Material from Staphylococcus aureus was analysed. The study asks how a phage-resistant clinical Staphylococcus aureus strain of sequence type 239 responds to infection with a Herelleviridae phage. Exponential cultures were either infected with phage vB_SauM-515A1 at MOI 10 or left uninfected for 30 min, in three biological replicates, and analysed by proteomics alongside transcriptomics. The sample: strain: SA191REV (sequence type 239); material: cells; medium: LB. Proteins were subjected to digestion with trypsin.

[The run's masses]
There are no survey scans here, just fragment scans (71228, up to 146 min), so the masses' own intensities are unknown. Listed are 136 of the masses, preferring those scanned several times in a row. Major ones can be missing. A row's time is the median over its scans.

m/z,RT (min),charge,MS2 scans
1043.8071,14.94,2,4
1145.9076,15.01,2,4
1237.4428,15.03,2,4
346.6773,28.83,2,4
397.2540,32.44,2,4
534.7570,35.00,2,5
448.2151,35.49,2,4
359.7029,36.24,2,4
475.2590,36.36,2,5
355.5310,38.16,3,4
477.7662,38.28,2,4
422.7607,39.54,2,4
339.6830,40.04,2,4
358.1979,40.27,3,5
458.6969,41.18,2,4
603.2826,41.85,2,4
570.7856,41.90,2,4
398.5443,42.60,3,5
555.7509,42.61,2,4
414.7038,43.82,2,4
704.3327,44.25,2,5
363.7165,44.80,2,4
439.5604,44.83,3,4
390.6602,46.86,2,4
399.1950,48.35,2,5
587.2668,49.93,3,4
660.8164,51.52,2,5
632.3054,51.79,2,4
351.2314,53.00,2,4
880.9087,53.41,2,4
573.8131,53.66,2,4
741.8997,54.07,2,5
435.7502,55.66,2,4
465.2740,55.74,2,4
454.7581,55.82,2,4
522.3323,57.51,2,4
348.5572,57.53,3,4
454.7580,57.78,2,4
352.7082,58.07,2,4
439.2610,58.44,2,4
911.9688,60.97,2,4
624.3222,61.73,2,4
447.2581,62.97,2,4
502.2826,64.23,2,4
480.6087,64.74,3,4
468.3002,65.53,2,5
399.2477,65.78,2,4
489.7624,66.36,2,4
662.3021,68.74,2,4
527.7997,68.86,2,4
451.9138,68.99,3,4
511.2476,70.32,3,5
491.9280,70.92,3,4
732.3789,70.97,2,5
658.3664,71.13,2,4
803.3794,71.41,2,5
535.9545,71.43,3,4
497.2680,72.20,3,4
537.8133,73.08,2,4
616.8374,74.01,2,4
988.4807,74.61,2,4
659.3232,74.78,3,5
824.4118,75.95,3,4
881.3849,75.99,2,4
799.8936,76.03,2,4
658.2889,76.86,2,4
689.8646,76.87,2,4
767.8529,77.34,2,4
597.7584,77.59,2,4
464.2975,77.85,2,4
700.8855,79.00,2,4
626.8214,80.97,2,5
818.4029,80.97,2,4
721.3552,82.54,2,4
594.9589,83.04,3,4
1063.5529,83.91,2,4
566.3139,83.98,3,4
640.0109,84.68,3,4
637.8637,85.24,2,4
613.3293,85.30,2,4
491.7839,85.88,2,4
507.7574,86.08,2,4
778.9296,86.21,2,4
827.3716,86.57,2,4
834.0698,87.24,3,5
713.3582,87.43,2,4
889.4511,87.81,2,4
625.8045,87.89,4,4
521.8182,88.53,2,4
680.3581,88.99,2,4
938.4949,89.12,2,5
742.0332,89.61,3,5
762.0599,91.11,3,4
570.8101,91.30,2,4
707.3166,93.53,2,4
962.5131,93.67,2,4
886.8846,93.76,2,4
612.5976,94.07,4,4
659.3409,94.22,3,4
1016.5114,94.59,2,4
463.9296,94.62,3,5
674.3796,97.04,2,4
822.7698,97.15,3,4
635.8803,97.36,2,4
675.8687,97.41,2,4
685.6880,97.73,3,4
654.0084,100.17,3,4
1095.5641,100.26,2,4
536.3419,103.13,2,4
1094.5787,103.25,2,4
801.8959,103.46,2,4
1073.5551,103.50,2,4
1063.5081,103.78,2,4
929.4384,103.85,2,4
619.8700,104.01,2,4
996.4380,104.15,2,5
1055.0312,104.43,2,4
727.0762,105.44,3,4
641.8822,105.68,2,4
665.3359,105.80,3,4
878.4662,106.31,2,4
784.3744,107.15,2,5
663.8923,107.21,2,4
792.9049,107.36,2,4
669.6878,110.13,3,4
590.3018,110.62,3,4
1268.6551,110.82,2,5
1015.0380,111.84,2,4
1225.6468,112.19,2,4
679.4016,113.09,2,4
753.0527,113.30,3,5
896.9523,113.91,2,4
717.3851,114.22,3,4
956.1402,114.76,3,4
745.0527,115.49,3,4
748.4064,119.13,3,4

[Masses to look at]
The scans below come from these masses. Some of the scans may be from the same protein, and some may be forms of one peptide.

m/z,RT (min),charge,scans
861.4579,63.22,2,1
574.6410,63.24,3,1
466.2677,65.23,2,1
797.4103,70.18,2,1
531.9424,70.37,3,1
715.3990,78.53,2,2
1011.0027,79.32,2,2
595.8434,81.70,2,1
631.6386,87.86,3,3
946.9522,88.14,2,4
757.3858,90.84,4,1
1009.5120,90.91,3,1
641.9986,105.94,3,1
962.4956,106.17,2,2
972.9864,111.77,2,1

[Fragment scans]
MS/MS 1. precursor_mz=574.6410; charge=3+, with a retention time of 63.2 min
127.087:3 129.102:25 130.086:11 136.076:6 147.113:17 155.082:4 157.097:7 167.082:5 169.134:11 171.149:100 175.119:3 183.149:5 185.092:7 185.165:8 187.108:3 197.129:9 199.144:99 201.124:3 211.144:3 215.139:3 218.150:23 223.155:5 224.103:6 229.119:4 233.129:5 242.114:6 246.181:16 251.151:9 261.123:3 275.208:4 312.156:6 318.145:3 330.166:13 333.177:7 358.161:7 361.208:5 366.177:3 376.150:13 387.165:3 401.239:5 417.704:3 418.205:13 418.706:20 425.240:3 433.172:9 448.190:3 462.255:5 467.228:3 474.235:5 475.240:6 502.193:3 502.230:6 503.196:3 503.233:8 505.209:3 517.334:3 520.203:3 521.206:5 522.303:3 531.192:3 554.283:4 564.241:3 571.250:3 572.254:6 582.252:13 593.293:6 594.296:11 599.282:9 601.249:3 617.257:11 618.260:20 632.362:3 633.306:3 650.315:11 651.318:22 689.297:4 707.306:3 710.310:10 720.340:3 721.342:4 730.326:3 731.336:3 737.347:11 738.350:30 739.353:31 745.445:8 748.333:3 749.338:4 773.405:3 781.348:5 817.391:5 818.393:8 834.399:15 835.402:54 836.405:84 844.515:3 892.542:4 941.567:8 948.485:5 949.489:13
Peptide: HLDTDQAPVLDELKK (0.90)
Peak assignments: 129.102 (y1-H2O+), 130.086 (y1-NH3+), 147.113 (y1+), 223.155 (a2+), 251.151 (b2+), 275.208 (y2+), 366.177 (b3+), 467.228 (b4+), 517.334 (y4+), 564.241 (b5-H2O+), 582.252 (b5+), 632.362 (y5+), 710.310 (b6+), 745.445 (y6+), 781.348 (b7+), 844.515 (y7+), 941.567 (y8+)

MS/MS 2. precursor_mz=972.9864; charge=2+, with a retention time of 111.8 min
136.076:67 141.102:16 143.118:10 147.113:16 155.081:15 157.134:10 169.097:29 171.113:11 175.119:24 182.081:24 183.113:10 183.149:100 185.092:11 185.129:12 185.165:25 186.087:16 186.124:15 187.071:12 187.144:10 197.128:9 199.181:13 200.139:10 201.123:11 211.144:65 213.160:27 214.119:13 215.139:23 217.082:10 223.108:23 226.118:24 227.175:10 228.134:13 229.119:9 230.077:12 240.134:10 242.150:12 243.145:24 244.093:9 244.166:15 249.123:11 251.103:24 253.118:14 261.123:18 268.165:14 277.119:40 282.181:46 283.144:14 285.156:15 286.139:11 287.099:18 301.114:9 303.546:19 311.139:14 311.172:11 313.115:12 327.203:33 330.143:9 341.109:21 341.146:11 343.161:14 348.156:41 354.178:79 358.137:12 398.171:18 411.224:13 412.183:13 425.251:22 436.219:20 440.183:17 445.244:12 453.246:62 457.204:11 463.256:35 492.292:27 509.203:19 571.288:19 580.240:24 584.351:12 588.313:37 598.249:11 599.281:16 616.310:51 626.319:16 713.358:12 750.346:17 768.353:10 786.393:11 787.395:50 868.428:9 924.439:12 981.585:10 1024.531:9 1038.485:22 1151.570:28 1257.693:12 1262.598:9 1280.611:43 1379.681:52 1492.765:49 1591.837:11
Peptide: SYFEALGVPAGQVYPIAY (0.85) or anything else (0.15)
Peak assignments: 136.076 (immonium Y), 182.081 (y1+), 223.108 (a2+), 251.103 (b2+), 253.118 (y2+), 398.171 (b3+), 445.244 (y4-H2O+), 463.256 (y4+), 509.203 (b4-H2O+), 580.240 (b5-H2O+), 598.249 (b5+), 626.319 (y5+), 750.346 (b7-H2O+), 768.353 (b7+)

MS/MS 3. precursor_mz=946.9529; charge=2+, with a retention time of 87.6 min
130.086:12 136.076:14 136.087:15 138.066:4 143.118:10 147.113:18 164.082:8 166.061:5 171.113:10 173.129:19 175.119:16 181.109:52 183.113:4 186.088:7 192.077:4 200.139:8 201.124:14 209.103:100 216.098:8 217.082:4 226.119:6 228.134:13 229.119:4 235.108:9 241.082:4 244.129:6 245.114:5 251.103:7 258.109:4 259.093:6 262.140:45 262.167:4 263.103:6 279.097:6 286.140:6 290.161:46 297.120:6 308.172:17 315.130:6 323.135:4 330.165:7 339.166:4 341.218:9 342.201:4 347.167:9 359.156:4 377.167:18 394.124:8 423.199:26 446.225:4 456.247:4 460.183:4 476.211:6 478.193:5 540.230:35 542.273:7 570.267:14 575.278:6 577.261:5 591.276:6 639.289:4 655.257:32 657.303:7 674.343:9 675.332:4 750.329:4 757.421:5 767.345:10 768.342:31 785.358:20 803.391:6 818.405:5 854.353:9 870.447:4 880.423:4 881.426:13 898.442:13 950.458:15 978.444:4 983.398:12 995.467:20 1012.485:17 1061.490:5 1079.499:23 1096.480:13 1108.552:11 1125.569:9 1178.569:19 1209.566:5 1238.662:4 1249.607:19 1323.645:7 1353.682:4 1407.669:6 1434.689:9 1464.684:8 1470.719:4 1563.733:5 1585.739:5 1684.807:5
Peptide: HAVDFSQINILDYDDK (0.99)
Peak assignments: 130.086 (y1-NH3+), 136.076 (immonium Y), 143.118 (internal AV-CO), 147.113 (y1+), 171.113 (internal AV), 181.109 (a2+), 200.139 (internal IN-CO), 201.124 (internal LD-CO), 209.103 (b2+), 216.098 (internal SQ), 228.134 (internal IN), 229.119 (internal LD), 235.108 (internal FS), 244.129 (y2-H2O+), 245.114 (y2-NH3+), 251.103 (internal DY-CO), 262.140 (y2+), 263.103 (internal DF), 279.097 (internal DY), 286.140 (internal AVD), 290.161 (b3-H2O+), 308.172 (b3+), 341.218 (internal INI), 342.201 (internal ILD), 359.156 (y3-H2O+), 377.167 (y3+), 394.124 (internal DYD), 423.199 (b4+), 456.247 (internal NILD), 478.193 (internal DFSQ), 540.230 (y4+), 542.273 (a5+), 570.267 (b5+), 639.289 (b6-H2O+), 655.257 (y5+), 657.303 (b6+), 750.329 (y6-H2O+), 767.345 (b7-H2O+), 768.342 (y6+), 785.358 (b7+), 870.447 (a8+), 881.426 (y7+), 898.442 (b8+), 978.444 (y8-NH3+), 995.467 (y8+), 1012.485 (b9+), 1108.552 (y9+), 1125.569 (b10+), 1238.662 (b11+), 1323.645 (y11+), 1353.682 (b12+), 1470.719 (y12+), 1585.739 (y13+), 1684.807 (y14+)

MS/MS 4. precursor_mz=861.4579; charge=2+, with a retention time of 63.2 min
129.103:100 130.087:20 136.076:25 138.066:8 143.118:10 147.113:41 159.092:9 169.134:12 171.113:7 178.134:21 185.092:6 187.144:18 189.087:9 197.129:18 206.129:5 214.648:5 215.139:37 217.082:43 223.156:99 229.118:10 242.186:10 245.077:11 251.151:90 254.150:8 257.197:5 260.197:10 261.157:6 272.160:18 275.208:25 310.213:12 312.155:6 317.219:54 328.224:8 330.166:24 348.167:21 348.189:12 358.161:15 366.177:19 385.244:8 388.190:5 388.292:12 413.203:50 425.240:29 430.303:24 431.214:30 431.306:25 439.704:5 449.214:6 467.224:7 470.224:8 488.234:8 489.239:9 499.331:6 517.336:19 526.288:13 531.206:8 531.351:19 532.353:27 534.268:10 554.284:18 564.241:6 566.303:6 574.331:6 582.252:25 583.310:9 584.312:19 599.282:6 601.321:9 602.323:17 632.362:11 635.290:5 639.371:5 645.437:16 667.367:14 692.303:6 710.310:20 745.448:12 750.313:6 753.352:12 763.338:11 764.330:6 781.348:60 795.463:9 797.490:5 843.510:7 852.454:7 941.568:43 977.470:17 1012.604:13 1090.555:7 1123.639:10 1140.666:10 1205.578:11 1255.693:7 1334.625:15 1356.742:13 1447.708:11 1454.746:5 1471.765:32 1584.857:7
The same neutral mass as scan 1, at another charge and at about the same time. Shared peaks include that scan's b6+, b7+, y1+, y2+, y4+, y5+, y6+ and y8+.
Peptide: HLDTDQAPVLDELKK (0.99)
Peak assignments: 129.103 (y1-H2O+), 130.087 (y1-NH3+), 147.113 (y1+), 169.134 (internal PV-CO), 189.087 (internal DT-CO), 197.129 (internal PV), 217.082 (internal DT), 223.156 (a2+), 229.118 (internal LD), 242.186 (internal LK), 245.077 (internal DE), 251.151 (b2+), 257.197 (y2-H2O+), 275.208 (y2+), 310.213 (internal PVL), 312.155 (internal LDT-H2O), 330.166 (internal LDT), 348.167 (b3-H2O+), 358.161 (internal LDE), 366.177 (b3+), 388.292 (y3+), 425.240 (internal PVLD), 439.704 (b8++), 449.214 (b4-H2O+), 467.224 (b4+), 489.239 (b9++), 517.336 (y4+), 554.284 (internal PVLDE), 564.241 (b5-H2O+), 582.252 (b5+), 632.362 (y5+), 667.367 (internal PVLDEL), 692.303 (b6-H2O+), 710.310 (b6+), 745.448 (y6+), 753.352 (a7+), 763.338 (b7-H2O+), 781.348 (b7+), 852.454 (p-H2O++), 941.568 (y8+), 977.470 (b9+), 1012.604 (y9+), 1090.555 (b10+), 1123.639 (y10-NH3+), 1140.666 (y10+), 1205.578 (b11+), 1255.693 (y11+), 1334.625 (b12+), 1356.742 (y12+), 1447.708 (b13+), 1454.746 (y13-NH3+), 1471.765 (y13+), 1584.857 (y14+)

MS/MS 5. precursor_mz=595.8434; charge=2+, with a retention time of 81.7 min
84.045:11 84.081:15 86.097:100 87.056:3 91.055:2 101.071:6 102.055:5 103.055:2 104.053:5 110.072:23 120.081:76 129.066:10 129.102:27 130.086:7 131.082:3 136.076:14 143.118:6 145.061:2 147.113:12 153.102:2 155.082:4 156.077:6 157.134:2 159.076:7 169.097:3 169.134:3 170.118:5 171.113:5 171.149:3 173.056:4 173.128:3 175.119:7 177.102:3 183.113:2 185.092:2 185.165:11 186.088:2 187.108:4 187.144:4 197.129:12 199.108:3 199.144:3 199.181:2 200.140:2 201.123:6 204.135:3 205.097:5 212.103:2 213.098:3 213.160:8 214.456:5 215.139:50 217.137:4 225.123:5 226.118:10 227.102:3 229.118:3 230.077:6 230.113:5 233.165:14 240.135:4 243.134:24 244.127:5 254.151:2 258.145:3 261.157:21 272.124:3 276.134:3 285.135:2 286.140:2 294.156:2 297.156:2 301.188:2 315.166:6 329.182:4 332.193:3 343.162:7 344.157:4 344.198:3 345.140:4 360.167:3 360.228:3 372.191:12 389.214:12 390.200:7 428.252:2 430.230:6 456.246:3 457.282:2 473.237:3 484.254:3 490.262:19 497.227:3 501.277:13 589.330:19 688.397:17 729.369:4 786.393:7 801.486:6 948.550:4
Peptide: EIFLVVTGANK (0.50) or EIFIVVTGANK (0.50)
I/L variants: identical fragment masses.
Peak assignments (best match): 84.045 (immonium E-H2O), 84.081 (immonium K-NH3), 86.097 (immonium L/I), 87.056 (immonium N), 101.071 (internal GA-CO), 102.055 (a1+), 120.081 (immonium F), 129.066 (internal GA), 129.102 (y1-H2O+), 130.086 (y1-NH3+), 131.082 (internal TG-CO), 147.113 (y1+), 159.076 (internal TG), 171.149 (internal VV-CO), 173.128 (internal VT-CO), 183.113 (internal VT-H2O), 185.165 (internal LV-CO), 186.088 (internal AN), 199.144 (internal VV), 201.123 (internal VT), 212.103 (internal TGA-H2O), 213.160 (internal LV), 215.139 (a2+), 225.123 (b2-H2O+), 230.113 (internal TGA), 240.135 (internal VTG-H2O), 243.134 (b2+), 244.127 (y2-NH3+), 258.145 (internal VTG), 261.157 (y2+), 315.166 (y3-NH3+), 329.182 (internal VTGA), 332.193 (y3+), 344.157 (internal TGAN), 360.228 (internal FLV), 372.191 (b3-H2O+), 389.214 (y4+), 390.200 (b3+), 473.237 (y5-NH3+), 490.262 (y5+), 589.330 (y6+), 688.397 (y7+), 801.486 (y8+), 948.550 (y9+)

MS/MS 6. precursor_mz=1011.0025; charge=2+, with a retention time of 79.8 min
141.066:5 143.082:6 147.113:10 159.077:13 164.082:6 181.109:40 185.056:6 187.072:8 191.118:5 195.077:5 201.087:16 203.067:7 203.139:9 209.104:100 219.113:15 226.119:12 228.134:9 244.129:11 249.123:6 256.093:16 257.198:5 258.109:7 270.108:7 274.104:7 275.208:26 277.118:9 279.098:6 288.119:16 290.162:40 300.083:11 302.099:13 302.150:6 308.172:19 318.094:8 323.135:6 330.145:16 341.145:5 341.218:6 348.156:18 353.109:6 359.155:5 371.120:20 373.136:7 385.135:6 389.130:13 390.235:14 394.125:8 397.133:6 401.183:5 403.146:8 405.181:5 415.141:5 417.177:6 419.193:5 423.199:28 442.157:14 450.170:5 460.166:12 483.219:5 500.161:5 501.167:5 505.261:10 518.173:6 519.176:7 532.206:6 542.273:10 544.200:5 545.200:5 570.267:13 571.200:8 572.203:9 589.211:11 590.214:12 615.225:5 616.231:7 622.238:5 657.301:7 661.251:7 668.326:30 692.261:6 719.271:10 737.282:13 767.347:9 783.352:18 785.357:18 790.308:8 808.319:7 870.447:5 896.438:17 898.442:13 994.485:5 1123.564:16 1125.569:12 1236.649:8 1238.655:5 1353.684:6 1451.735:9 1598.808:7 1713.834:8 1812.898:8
Relative to scan 3, the neutral mass is about 128.10 Da heavier. The peaks in common include that scan's b5+, b6+, b7+, b8+, b10+, b11+, b12+ and y1+. Shifted by that mass: that scan's y2+ to 390.235 (y3+ here), y3+ to 505.261 (y4+ here), y4+ to 668.326 (y5+ here), y5+ to 783.352 (y6+ here), y6+ to 896.438 (y7+ here).
Peptide: HAVDFSQINILDYDDKK (0.99)
Peak assignments: 147.113 (y1+), 181.109 (a2+), 209.104 (b2+), 228.134 (internal IN), 244.129 (internal DK), 257.198 (y2-H2O+), 275.208 (y2+), 279.098 (internal DY), 290.162 (b3-H2O+), 308.172 (b3+), 341.218 (internal INI), 359.155 (internal DDK), 390.235 (y3+), 394.125 (internal DYD), 423.199 (b4+), 505.261 (y4+), 542.273 (a5+), 570.267 (b5+), 657.301 (b6+), 668.326 (y5+), 767.347 (b7-H2O+), 783.352 (y6+), 785.357 (b7+), 870.447 (a8+), 896.438 (y7+), 898.442 (b8+), 1123.564 (y9+), 1125.569 (b10+), 1236.649 (y10+), 1238.655 (b11+), 1353.684 (b12+), 1451.735 (y12+), 1598.808 (y13+), 1713.834 (y14+), 1812.898 (y15+)

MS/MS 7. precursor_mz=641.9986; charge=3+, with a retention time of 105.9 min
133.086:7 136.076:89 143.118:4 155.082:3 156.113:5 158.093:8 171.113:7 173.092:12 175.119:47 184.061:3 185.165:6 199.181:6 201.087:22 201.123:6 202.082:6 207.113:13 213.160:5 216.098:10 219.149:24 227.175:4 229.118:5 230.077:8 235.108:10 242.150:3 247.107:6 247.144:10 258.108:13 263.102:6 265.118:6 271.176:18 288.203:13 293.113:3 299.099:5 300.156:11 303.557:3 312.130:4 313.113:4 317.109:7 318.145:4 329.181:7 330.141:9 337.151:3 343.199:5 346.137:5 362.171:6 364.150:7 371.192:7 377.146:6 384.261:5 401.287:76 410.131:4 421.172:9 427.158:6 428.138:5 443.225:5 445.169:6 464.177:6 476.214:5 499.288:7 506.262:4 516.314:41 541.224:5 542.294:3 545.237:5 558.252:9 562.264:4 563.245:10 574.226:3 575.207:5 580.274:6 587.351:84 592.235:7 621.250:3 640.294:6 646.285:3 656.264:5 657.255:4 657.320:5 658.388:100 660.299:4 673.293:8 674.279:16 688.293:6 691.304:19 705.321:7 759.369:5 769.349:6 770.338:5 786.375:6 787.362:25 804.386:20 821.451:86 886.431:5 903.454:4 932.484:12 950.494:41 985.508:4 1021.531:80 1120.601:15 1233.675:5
Peptide: VFDNSQLVAEYAADIIR (0.99)
Peak assignments: 136.076 (immonium Y), 143.118 (internal VA-CO), 158.093 (y1-NH3+), 171.113 (internal VA), 173.092 (internal AE-CO), 175.119 (y1+), 185.165 (internal LV-CO), 199.181 (internal II-CO), 201.087 (internal AE), 201.123 (internal DI-CO), 202.082 (internal NS), 207.113 (internal YA-CO), 213.160 (internal LV), 216.098 (internal SQ), 219.149 (a2+), 227.175 (internal II), 229.118 (internal DI), 230.077 (internal DN), 235.108 (internal YA), 242.150 (internal QL), 247.144 (b2+), 258.108 (internal AAD), 263.102 (internal FD), 265.118 (internal EY-CO), 271.176 (y2-NH3+), 288.203 (y2+), 293.113 (internal EY), 299.099 (internal DNS-H2O), 300.156 (internal VAE), 312.130 (internal NSQ-H2O), 317.109 (internal DNS), 329.181 (internal SQL), 330.141 (internal NSQ), 346.137 (internal AEY-H2O), 362.171 (b3+), 364.150 (internal AEY), 371.192 (internal AADI), 377.146 (internal FDN), 384.261 (y3-NH3+), 401.287 (y3+), 421.172 (internal YAAD), 443.225 (internal NSQL), 445.169 (internal DNSQ), 464.177 (internal FDNS), 476.214 (b4+), 499.288 (y4-NH3+), 516.314 (y4+), 545.237 (b5-H2O+), 563.245 (b5+), 587.351 (y5+), 658.388 (y6+), 673.293 (b6-H2O+), 674.279 (b6-NH3+), 691.304 (b6+), 786.375 (b7-H2O+), 787.362 (b7-NH3+), 804.386 (b7+), 821.451 (y7+), 886.431 (b8-NH3+), 903.454 (b8+), 932.484 (y8-H2O+), 950.494 (y8+), 1021.531 (y9+), 1120.601 (y10+), 1233.675 (y11+)

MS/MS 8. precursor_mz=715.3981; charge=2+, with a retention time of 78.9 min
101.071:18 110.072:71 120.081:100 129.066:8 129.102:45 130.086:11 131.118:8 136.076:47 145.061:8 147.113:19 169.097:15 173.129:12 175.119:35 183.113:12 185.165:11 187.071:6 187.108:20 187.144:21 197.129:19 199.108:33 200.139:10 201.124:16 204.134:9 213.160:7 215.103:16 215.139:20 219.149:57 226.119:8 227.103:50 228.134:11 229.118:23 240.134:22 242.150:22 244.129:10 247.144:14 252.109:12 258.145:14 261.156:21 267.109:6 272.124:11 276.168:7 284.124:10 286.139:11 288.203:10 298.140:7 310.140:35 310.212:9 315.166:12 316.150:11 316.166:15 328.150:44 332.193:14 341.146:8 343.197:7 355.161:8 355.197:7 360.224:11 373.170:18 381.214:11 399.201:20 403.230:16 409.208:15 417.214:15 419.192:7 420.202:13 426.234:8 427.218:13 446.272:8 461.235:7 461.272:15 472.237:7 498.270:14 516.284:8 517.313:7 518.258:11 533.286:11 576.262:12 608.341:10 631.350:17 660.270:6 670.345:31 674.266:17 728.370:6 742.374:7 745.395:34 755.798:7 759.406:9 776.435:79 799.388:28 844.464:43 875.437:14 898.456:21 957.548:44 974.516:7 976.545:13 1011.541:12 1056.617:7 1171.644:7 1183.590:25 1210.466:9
Peptide: LTLQVVSIDEQGK (0.90)
Peak assignments: 101.071 (immonium Q), 129.102 (y1-H2O+), 130.086 (y1-NH3+), 147.113 (y1+), 187.108 (y2-NH3+), 187.144 (a2+), 197.129 (b2-H2O+), 204.134 (y2+), 215.139 (b2+), 310.212 (b3-H2O+), 315.166 (y3-NH3+), 332.193 (y3+), 461.235 (y4+), 576.262 (y5+), 974.516 (y9+)
Probable co-eluting peptide: GGLPETVPAFTVNK (2+, m/z 715.39): 228.134 (b3+), 261.156 (y2+), 360.224 (y3+), 461.272 (y4+), 608.341 (y5+), 776.435 (y7+), 976.545 (y9+)

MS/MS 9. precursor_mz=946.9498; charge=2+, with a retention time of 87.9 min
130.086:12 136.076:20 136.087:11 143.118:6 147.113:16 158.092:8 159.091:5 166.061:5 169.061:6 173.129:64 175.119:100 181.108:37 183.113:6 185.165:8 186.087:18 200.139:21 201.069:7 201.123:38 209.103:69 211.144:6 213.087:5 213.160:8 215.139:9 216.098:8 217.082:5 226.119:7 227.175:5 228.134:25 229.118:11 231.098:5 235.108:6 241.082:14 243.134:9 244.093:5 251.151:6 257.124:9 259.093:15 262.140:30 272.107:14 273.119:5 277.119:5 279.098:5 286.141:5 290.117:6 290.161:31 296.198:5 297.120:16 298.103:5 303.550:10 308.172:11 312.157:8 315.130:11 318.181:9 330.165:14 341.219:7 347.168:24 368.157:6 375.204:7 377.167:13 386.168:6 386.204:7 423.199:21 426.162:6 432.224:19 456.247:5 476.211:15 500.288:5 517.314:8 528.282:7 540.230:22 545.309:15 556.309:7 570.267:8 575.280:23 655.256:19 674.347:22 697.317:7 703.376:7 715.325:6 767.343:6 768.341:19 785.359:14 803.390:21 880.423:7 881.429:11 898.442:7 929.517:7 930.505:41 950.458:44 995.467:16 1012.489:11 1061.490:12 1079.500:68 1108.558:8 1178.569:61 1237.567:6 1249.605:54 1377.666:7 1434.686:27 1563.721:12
Same precursor as scan 3 and at about the same time. Shared peaks include that scan's y2+, y3+, y4+, y5+, y6+, y7+, y8+ and y9+.
Peptide: HAVDFSQINILDYDDK (0.90)
Peak assignments: 130.086 (y1-NH3+), 136.076 (immonium Y), 147.113 (y1+), 181.108 (a2+), 209.103 (b2+), 262.140 (y2+), 286.141 (internal AVD), 290.161 (b3-H2O+), 308.172 (b3+), 341.219 (internal INI), 377.167 (y3+), 423.199 (b4+), 456.247 (internal NILD), 540.230 (y4+), 570.267 (b5+), 655.256 (y5+), 767.343 (b7-H2O+), 768.341 (y6+), 785.359 (b7+), 880.423 (b8-H2O+), 881.429 (y7+), 898.442 (b8+), 995.467 (y8+), 1012.489 (b9+), 1108.558 (y9+)
Probable co-eluting peptide: SLEEGQAVEFEVVEGDR (2+, m/z 946.95): 175.119 (y1+), 201.123 (b2+), 330.165 (b3+), 347.168 (y3+), 476.211 (y4+), 575.280 (y5+), 674.347 (y6+), 715.325 (b7+), 803.390 (y7+), 950.458 (y8+), 1079.500 (y9+), 1178.569 (y10+), 1249.605 (y11+), 1377.666 (y12+), 1434.686 (y13+), 1563.721 (y14+)

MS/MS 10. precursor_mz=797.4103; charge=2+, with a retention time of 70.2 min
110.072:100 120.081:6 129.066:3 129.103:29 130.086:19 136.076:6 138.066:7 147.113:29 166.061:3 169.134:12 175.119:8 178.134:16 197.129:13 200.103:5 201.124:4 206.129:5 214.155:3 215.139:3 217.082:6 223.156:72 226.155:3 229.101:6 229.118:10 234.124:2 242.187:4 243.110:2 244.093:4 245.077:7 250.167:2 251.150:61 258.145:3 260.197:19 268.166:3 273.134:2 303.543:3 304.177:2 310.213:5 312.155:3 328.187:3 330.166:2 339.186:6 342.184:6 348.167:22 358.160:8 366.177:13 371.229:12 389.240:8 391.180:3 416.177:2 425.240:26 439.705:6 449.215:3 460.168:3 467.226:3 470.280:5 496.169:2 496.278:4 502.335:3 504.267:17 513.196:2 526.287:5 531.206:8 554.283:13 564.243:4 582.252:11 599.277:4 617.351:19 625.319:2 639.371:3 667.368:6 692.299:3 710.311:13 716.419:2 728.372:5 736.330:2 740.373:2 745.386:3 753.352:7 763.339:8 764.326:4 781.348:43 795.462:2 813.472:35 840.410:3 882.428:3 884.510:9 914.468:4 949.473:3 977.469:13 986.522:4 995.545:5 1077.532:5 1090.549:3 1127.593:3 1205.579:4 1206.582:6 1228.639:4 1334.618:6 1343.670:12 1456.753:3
Compared with scan 1, the neutral mass is about 128.10 Da lighter. The peaks in common include scan 1's b2+, b3+, b4+, b5+, b6+, b7+ and y1+. Moved by the same mass: scan 1's y4+ to 389.240 (y3+ here), y5+ to 504.267 (y4+ here), y6+ to 617.351 (y5+ here), y7+ to 716.419 (y6+ here), y8+ to 813.472 (y7+ here).
Peptide: HLDTDQAPVLDELK (0.99)
Peak assignments: 110.072 (immonium H), 129.103 (y1-H2O+), 130.086 (y1-NH3+), 147.113 (y1+), 169.134 (internal PV-CO), 197.129 (internal PV), 200.103 (internal QA), 201.124 (internal LD-CO), 217.082 (internal DT), 223.156 (a2+), 229.118 (internal LD), 242.187 (y2-H2O+), 244.093 (internal DQ), 245.077 (internal DE), 251.150 (b2+), 260.197 (y2+), 268.166 (internal APV), 310.213 (internal PVL), 312.155 (internal LDT-H2O), 328.187 (internal VLD), 330.166 (internal LDT), 348.167 (b3-H2O+), 358.160 (internal LDE), 366.177 (b3+), 371.229 (y3-H2O+), 389.240 (y3+), 391.180 (b7++), 416.177 (internal TDQA), 425.240 (internal PVLD), 439.705 (b8++), 449.215 (b4-H2O+), 460.168 (internal DTDQ), 467.226 (b4+), 504.267 (y4+), 554.283 (internal PVLDE), 564.243 (b5-H2O+), 582.252 (b5+), 617.351 (y5+), 667.368 (internal PVLDEL), 692.299 (b6-H2O+), 710.311 (b6+), 716.419 (y6+), 753.352 (a7+), 763.339 (b7-H2O+), 764.326 (b7-NH3+), 781.348 (b7+), 795.462 (y7-H2O+), 813.472 (y7+), 884.510 (y8+), 949.473 (a9+), 977.469 (b9+), 995.545 (y9-NH3+), 1090.549 (b10+), 1127.593 (y10+), 1205.579 (b11+), 1206.582 (b11+ 13C), 1228.639 (y11+), 1334.618 (b12+), 1343.670 (y12+), 1456.753 (y13+)

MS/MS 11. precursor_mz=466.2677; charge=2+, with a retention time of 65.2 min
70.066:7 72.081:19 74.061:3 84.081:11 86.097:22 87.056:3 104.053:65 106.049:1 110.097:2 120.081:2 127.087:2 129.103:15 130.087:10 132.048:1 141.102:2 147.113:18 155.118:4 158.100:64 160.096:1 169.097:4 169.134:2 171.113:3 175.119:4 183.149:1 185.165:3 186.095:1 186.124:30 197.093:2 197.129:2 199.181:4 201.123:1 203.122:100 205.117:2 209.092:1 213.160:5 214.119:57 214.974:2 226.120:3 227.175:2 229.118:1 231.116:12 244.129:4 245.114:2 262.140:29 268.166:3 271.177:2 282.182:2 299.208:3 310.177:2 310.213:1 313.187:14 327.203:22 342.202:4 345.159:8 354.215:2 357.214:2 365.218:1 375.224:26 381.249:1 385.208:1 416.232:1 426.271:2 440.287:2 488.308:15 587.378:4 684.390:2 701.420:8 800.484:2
Peptide: MVNVILDK (0.99)
Peak assignments: 72.081 (immonium V), 84.081 (immonium K-NH3), 86.097 (immonium L/I), 87.056 (immonium N), 104.053 (immonium M), 129.103 (y1-H2O+), 130.087 (y1-NH3+), 147.113 (y1+), 185.165 (internal VI-CO), 186.124 (internal VN-CO), 199.181 (internal IL-CO), 201.123 (internal LD-CO), 203.122 (a2+), 213.160 (internal VI), 214.119 (internal VN), 227.175 (internal IL), 229.118 (internal LD), 231.116 (b2+), 244.129 (y2-H2O+), 245.114 (y2-NH3+), 262.140 (y2+), 313.187 (internal VNV), 327.203 (internal NVI), 342.202 (internal ILD), 345.159 (b3+), 357.214 (y3-H2O+), 375.224 (y3+), 426.271 (internal VNVI), 440.287 (internal NVIL), 488.308 (y4+), 587.378 (y5+), 684.390 (y6-NH3+), 701.420 (y6+), 800.484 (y7+)

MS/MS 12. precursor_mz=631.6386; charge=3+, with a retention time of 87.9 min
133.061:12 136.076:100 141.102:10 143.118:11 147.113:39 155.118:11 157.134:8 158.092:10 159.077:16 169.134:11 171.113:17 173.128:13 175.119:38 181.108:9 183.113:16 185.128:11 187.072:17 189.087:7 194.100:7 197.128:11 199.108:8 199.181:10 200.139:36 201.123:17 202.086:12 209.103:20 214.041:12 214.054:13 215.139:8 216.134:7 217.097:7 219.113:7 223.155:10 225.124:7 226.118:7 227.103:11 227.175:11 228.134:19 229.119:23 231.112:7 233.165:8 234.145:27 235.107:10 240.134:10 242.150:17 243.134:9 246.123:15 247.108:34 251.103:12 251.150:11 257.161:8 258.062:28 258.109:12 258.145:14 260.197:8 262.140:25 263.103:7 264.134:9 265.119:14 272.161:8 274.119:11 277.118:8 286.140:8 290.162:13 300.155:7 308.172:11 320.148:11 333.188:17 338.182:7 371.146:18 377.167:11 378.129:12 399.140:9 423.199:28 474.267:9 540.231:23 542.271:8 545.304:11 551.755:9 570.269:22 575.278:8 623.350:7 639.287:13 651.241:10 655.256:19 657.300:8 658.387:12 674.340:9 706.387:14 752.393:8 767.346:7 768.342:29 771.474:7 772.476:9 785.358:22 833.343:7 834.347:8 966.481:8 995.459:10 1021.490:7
The same neutral mass as scan 3, at another charge and at about the same time. Shared peaks include that scan's b6+, b7+, y1+, y2+, y3+, y4+, y5+ and y6+.
Peptide: HAVDFSQINILDYDDK (0.99)
Peak assignments: 136.076 (immonium Y), 147.113 (y1+), 181.108 (a2+), 189.087 (y3++), 209.103 (b2+), 262.140 (y2+), 286.140 (internal AVD), 290.162 (b3-H2O+), 308.172 (b3+), 320.148 (b6-H2O++), 377.167 (y3+), 423.199 (b4+), 540.231 (y4+), 542.271 (a5+), 570.269 (b5+), 639.287 (b6-H2O+), 655.256 (y5+), 657.300 (b6+), 767.346 (b7-H2O+), 768.342 (y6+), 785.358 (b7+)

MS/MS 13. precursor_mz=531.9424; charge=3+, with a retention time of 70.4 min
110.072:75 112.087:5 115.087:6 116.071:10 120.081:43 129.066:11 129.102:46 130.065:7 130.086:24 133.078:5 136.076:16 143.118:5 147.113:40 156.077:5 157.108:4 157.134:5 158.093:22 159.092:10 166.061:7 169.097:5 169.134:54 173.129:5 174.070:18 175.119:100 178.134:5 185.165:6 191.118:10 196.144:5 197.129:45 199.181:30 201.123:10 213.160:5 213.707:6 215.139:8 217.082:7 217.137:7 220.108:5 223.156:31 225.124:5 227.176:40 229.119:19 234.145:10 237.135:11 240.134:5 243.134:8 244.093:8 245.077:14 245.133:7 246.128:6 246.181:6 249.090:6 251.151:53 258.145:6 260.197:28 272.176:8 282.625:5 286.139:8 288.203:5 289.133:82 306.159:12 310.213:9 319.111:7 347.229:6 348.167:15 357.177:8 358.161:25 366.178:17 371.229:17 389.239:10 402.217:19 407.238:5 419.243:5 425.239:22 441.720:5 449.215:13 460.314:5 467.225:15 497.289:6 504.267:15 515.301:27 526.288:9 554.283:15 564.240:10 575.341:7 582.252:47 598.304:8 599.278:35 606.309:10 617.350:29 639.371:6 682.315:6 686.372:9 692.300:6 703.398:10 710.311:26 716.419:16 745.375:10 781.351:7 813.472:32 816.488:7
The same neutral mass as scan 10, at another charge and at about the same time. Recurring here: that scan's b7+, y1+, y2+, y3+, y4+, y5+, y6+ and y7+.
Peptide: HLDTDQAPVLDELK (0.99)
Peak assignments: 110.072 (immonium H), 129.102 (y1-H2O+), 130.086 (y1-NH3+), 147.113 (y1+), 223.156 (a2+), 251.151 (b2+), 260.197 (y2+), 282.625 (b5-H2O++), 310.213 (internal PVL), 348.167 (b3-H2O+), 358.161 (internal LDE), 366.178 (b3+), 371.229 (y3-H2O+), 389.239 (y3+), 407.238 (y7++), 425.239 (internal PVLD), 449.215 (b4-H2O+), 467.225 (b4+), 504.267 (y4+), 554.283 (internal PVLDE), 564.240 (b5-H2O+), 582.252 (b5+), 606.309 (y11-NH3++), 617.350 (y5+), 682.315 (a6+), 692.300 (b6-H2O+), 710.311 (b6+), 716.419 (y6+), 781.351 (b7+), 813.472 (y7+)

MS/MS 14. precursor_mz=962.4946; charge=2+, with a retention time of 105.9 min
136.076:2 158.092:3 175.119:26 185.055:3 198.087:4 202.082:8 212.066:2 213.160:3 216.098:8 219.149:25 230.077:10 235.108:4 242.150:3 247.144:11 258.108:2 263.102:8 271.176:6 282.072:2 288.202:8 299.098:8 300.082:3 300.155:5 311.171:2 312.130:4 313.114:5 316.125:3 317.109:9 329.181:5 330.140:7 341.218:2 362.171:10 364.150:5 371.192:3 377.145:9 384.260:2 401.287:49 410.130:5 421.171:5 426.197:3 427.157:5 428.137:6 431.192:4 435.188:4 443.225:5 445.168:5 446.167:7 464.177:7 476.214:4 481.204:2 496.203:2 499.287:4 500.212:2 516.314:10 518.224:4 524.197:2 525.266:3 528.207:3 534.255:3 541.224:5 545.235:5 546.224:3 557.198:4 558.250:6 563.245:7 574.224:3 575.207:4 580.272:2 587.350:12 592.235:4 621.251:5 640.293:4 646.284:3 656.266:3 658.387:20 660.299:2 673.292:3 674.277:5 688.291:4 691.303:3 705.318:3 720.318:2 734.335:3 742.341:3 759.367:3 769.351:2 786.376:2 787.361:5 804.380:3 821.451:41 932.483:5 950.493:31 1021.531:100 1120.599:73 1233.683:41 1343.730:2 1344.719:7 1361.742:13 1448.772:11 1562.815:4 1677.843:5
Same neutral mass as scan 7, in a different charge state and at about the same time. Shared peaks include scan 7's y4+, y5+, y6+, y7+, y8+, y9+, y10+ and y11+.
Peptide: VFDNSQLVAEYAADIIR (0.99)
Peak assignments: 136.076 (immonium Y), 158.092 (y1-NH3+), 175.119 (y1+), 198.087 (internal SQ-H2O), 202.082 (internal NS), 213.160 (internal LV), 216.098 (internal SQ), 219.149 (a2+), 230.077 (internal DN), 235.108 (internal YA), 242.150 (internal QL), 247.144 (b2+), 258.108 (internal AAD), 263.102 (internal FD), 271.176 (y2-NH3+), 288.202 (y2+), 299.098 (internal DNS-H2O), 300.155 (internal VAE), 311.171 (internal SQL-H2O), 312.130 (internal NSQ-H2O), 317.109 (internal DNS), 329.181 (internal SQL), 330.140 (internal NSQ), 341.218 (internal QLV), 362.171 (b3+), 364.150 (internal AEY), 371.192 (internal AADI), 377.145 (internal FDN), 384.260 (y3-NH3+), 401.287 (y3+), 421.171 (internal YAAD), 435.188 (internal AEYA), 443.225 (internal NSQL), 445.168 (internal DNSQ), 464.177 (internal FDNS), 476.214 (b4+), 499.287 (y4-NH3+), 516.314 (y4+), 545.235 (b5-H2O+), 546.224 (b5-NH3+), 563.245 (b5+), 587.350 (y5+), 658.387 (y6+), 673.292 (b6-H2O+), 674.277 (b6-NH3+), 691.303 (b6+), 786.376 (b7-H2O+), 787.361 (b7-NH3+), 821.451 (y7+), 932.483 (y8-H2O+), 950.493 (y8+), 1021.531 (y9+), 1120.599 (y10+), 1233.683 (y11+), 1343.730 (y12-H2O+), 1344.719 (y12-NH3+), 1361.742 (y12+), 1448.772 (y13+), 1562.815 (y14+), 1677.843 (y15+)

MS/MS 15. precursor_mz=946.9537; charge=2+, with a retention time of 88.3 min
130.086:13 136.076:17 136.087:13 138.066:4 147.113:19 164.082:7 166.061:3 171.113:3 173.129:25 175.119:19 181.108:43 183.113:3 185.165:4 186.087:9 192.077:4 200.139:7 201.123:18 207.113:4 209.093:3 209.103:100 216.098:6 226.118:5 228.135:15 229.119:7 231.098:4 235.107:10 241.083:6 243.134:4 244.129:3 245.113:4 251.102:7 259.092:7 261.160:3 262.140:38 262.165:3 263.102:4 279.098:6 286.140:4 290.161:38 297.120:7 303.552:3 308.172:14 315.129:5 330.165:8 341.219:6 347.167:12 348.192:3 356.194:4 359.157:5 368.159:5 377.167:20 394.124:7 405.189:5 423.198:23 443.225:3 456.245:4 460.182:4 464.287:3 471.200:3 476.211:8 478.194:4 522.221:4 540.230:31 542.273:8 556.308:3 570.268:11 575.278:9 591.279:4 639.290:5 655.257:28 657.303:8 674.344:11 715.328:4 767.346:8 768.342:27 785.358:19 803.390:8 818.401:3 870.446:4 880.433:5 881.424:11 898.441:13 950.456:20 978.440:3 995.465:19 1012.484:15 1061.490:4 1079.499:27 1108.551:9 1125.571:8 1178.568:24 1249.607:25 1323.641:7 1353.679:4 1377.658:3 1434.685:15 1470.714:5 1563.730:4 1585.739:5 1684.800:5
The same neutral mass as scan 12, in a different charge state and at about the same time. Recurring here: scan 12's b6+, b7+, y1+, y2+, y3+, y4+, y5+ and y6+.
Peptide: HAVDFSQINILDYDDK (0.99)
Peak assignments: 130.086 (y1-NH3+), 136.076 (immonium Y), 147.113 (y1+), 171.113 (internal AV), 181.108 (a2+), 200.139 (internal IN-CO), 201.123 (internal LD-CO), 207.113 (internal FS-CO), 209.103 (b2+), 216.098 (internal SQ), 228.135 (internal IN), 229.119 (internal LD), 235.107 (internal FS), 244.129 (y2-H2O+), 245.113 (y2-NH3+), 251.102 (internal DY-CO), 262.140 (y2+), 263.102 (internal DF), 279.098 (internal DY), 286.140 (internal AVD), 290.161 (b3-H2O+), 308.172 (b3+), 341.219 (internal INI), 356.194 (internal QIN), 359.157 (y3-H2O+), 377.167 (y3+), 394.124 (internal DYD), 405.189 (b4-H2O+), 423.198 (b4+), 443.225 (internal SQIN), 456.245 (internal NILD), 478.194 (internal DFSQ), 522.221 (y4-H2O+), 540.230 (y4+), 542.273 (a5+), 570.268 (b5+), 639.290 (b6-H2O+), 655.257 (y5+), 657.303 (b6+), 767.346 (b7-H2O+), 768.342 (y6+), 785.358 (b7+), 870.446 (a8+), 880.433 (b8-H2O+), 881.424 (y7+), 898.441 (b8+), 978.440 (y8-NH3+), 995.465 (y8+), 1012.484 (b9+), 1108.551 (y9+), 1125.571 (b10+), 1323.641 (y11+), 1353.679 (b12+), 1470.714 (y12+), 1585.739 (y13+), 1684.800 (y14+)

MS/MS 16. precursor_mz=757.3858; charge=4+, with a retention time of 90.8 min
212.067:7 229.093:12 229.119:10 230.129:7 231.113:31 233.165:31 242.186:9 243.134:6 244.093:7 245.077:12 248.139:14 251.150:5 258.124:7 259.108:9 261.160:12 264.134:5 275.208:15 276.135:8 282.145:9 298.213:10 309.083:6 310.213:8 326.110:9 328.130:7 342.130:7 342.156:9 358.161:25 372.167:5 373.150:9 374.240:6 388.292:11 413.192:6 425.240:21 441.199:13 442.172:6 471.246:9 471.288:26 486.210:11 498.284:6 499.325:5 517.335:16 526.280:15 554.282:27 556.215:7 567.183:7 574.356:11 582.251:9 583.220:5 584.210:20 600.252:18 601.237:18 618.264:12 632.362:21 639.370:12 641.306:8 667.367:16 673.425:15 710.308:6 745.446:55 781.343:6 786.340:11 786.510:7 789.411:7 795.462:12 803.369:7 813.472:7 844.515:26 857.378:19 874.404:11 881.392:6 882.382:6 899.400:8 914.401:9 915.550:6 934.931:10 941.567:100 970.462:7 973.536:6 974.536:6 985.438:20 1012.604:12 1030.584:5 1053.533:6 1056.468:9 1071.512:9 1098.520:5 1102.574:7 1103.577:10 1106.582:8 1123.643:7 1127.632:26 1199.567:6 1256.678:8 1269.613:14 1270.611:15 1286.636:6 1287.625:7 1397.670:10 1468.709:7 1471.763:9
Against scan 4, this peptide measures about 1304.61 Da heavier. The peaks in common include scan 4's y2+, y3+, y4+, y5+, y6+, y8+, y9+ and y13+.
Peptide: QFNNNPTTIAGFHLDTDQAPVLDELKK (0.90)
Peak assignments: 248.139 (a2+), 258.124 (b2-H2O+), 259.108 (b2-NH3+), 275.208 (y2+), 276.135 (b2+), 310.213 (internal PVL), 342.156 (internal GFH), 358.161 (internal LDE), 372.167 (b3-H2O+), 373.150 (b3-NH3+), 388.292 (y3+), 413.192 (internal AGFH), 425.240 (internal PVLD), 471.246 (internal LDEL), 471.288 (y8++), 486.210 (b4-H2O+), 499.325 (y4-H2O+), 517.335 (y4+), 554.282 (internal PVLDE), 600.252 (b5-H2O+), 601.237 (b5-NH3+), 618.264 (b5+), 632.362 (y5+), 667.367 (internal PVLDEL), 745.446 (y6+), 844.515 (y7+), 899.400 (b8-H2O+), 934.931 (b17-H2O++), 941.567 (y8+), 1012.604 (y9+), 1123.643 (y10-NH3+), 1471.763 (y13+)
Probable co-eluting peptide: ALLIEAINSGAALEK (2+, m/z 756.93): 298.213 (b3+), 789.411 (y8+), 973.536 (y10+), 1102.574 (y11+)

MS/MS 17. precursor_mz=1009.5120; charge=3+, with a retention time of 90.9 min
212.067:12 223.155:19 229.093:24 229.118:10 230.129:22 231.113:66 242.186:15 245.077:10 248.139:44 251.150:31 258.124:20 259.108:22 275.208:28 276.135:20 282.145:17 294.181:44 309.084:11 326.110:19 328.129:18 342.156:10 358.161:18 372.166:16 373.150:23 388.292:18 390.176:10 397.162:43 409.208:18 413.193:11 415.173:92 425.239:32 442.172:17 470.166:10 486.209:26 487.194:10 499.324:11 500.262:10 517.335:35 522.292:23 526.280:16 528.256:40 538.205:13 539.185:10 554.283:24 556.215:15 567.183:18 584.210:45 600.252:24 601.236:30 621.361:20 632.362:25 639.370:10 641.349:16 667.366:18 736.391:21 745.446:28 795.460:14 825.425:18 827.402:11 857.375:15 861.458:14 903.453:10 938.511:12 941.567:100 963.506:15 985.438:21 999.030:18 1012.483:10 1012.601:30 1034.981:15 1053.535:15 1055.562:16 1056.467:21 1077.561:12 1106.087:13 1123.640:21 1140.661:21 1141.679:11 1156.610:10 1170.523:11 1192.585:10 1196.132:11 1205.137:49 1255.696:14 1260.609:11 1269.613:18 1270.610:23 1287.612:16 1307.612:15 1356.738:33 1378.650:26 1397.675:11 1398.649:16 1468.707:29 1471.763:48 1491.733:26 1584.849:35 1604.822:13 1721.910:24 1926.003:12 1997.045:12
Same neutral mass as scan 16, in a different charge state and at about the same time. Shared peaks include that scan's y2+, y3+, y4+, y5+, y6+, y8+, y9+ and y13+.
Peptide: QFNNNPTTIAGFHLDTDQAPVLDELKK (0.99)
Peak assignments: 223.155 (internal HL-CO), 229.093 (internal NN), 229.118 (internal LD), 242.186 (internal LK), 245.077 (internal DE), 248.139 (a2+), 251.150 (internal HL), 258.124 (b2-H2O+), 259.108 (b2-NH3+), 275.208 (y2+), 276.135 (b2+), 342.156 (internal GFH), 358.161 (internal LDE), 372.166 (b3-H2O+), 373.150 (b3-NH3+), 388.292 (y3+), 390.176 (b3+), 413.193 (internal AGFH), 425.239 (internal PVLD), 486.209 (b4-H2O+), 487.194 (b4-NH3+), 499.324 (y4-H2O+), 517.335 (y4+), 554.283 (internal PVLDE), 600.252 (b5-H2O+), 601.236 (b5-NH3+), 632.362 (y5+), 667.366 (internal PVLDEL), 736.391 (y13++), 745.446 (y6+), 861.458 (y15++), 941.567 (y8+), 963.506 (y17++), 999.030 (y18++), 1012.483 (b9-H2O+), 1012.601 (y9+), 1034.981 (b19-NH3++), 1055.562 (y19++), 1106.087 (y20++), 1123.640 (y10-NH3+), 1140.661 (y10+), 1156.610 (y21++), 1196.132 (y22-H2O++), 1205.137 (y22++), 1255.696 (y11+), 1287.612 (b12-H2O+), 1356.738 (y12+), 1471.763 (y13+), 1584.849 (y14+), 1721.910 (y15+), 1926.003 (y17+), 1997.045 (y18+)

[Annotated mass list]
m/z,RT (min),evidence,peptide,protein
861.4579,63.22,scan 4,HLDTDQAPVLDELKK,Glucosamine-6-phosphate deaminase (A0A0D1IYN8)
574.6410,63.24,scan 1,HLDTDQAPVLDELKK,Glucosamine-6-phosphate deaminase (A0A0D1IYN8)
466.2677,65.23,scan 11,MVNVILDK,Glucosamine-6-phosphate deaminase (A0A0D1IYN8)
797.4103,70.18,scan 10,HLDTDQAPVLDELK,Glucosamine-6-phosphate deaminase (A0A0D1IYN8)
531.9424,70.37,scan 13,HLDTDQAPVLDELK,Glucosamine-6-phosphate deaminase (A0A0D1IYN8)
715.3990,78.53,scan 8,LTLQVVSIDEQGK,Glucosamine-6-phosphate deaminase (A0A0D1IYN8)
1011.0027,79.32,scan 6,HAVDFSQINILDYDDKK,Glucosamine-6-phosphate deaminase (A0A0D1IYN8)
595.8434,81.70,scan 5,EIFLVVTGANK (I or L uncertain),Glucosamine-6-phosphate deaminase (A0A0D1IYN8)
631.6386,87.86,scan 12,HAVDFSQINILDYDDK,Glucosamine-6-phosphate deaminase (A0A0D1IYN8)
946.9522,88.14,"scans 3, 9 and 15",HAVDFSQINILDYDDK,Glucosamine-6-phosphate deaminase (A0A0D1IYN8)
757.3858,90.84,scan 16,QFNNNPTTIAGFHLDTDQAPVLDELKK,Glucosamine-6-phosphate deaminase (A0A0D1IYN8)
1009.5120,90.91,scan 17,QFNNNPTTIAGFHLDTDQAPVLDELKK,Glucosamine-6-phosphate deaminase (A0A0D1IYN8)
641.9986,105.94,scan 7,VFDNSQLVAEYAADIIR,Glucosamine-6-phosphate deaminase (A0A0D1IYN8)
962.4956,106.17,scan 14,VFDNSQLVAEYAADIIR,Glucosamine-6-phosphate deaminase (A0A0D1IYN8)
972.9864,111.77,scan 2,SYFEALGVPAGQVYPIAY,Glucosamine-6-phosphate deaminase (A0A0D1IYN8)

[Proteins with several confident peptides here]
- Scans 1, 2, 3, 4, 5, 6, 7, 8, 9, 10, 11, 12, 13, 14, 15, 16 and 17: 10 peptides of Glucosamine-6-phosphate deaminase (CV021_04655, A0A0D1IYN8). These scans cover residues 7-23, 25-51, 56-90, 111-123, 137-147 and 173-180 of its 199 residues.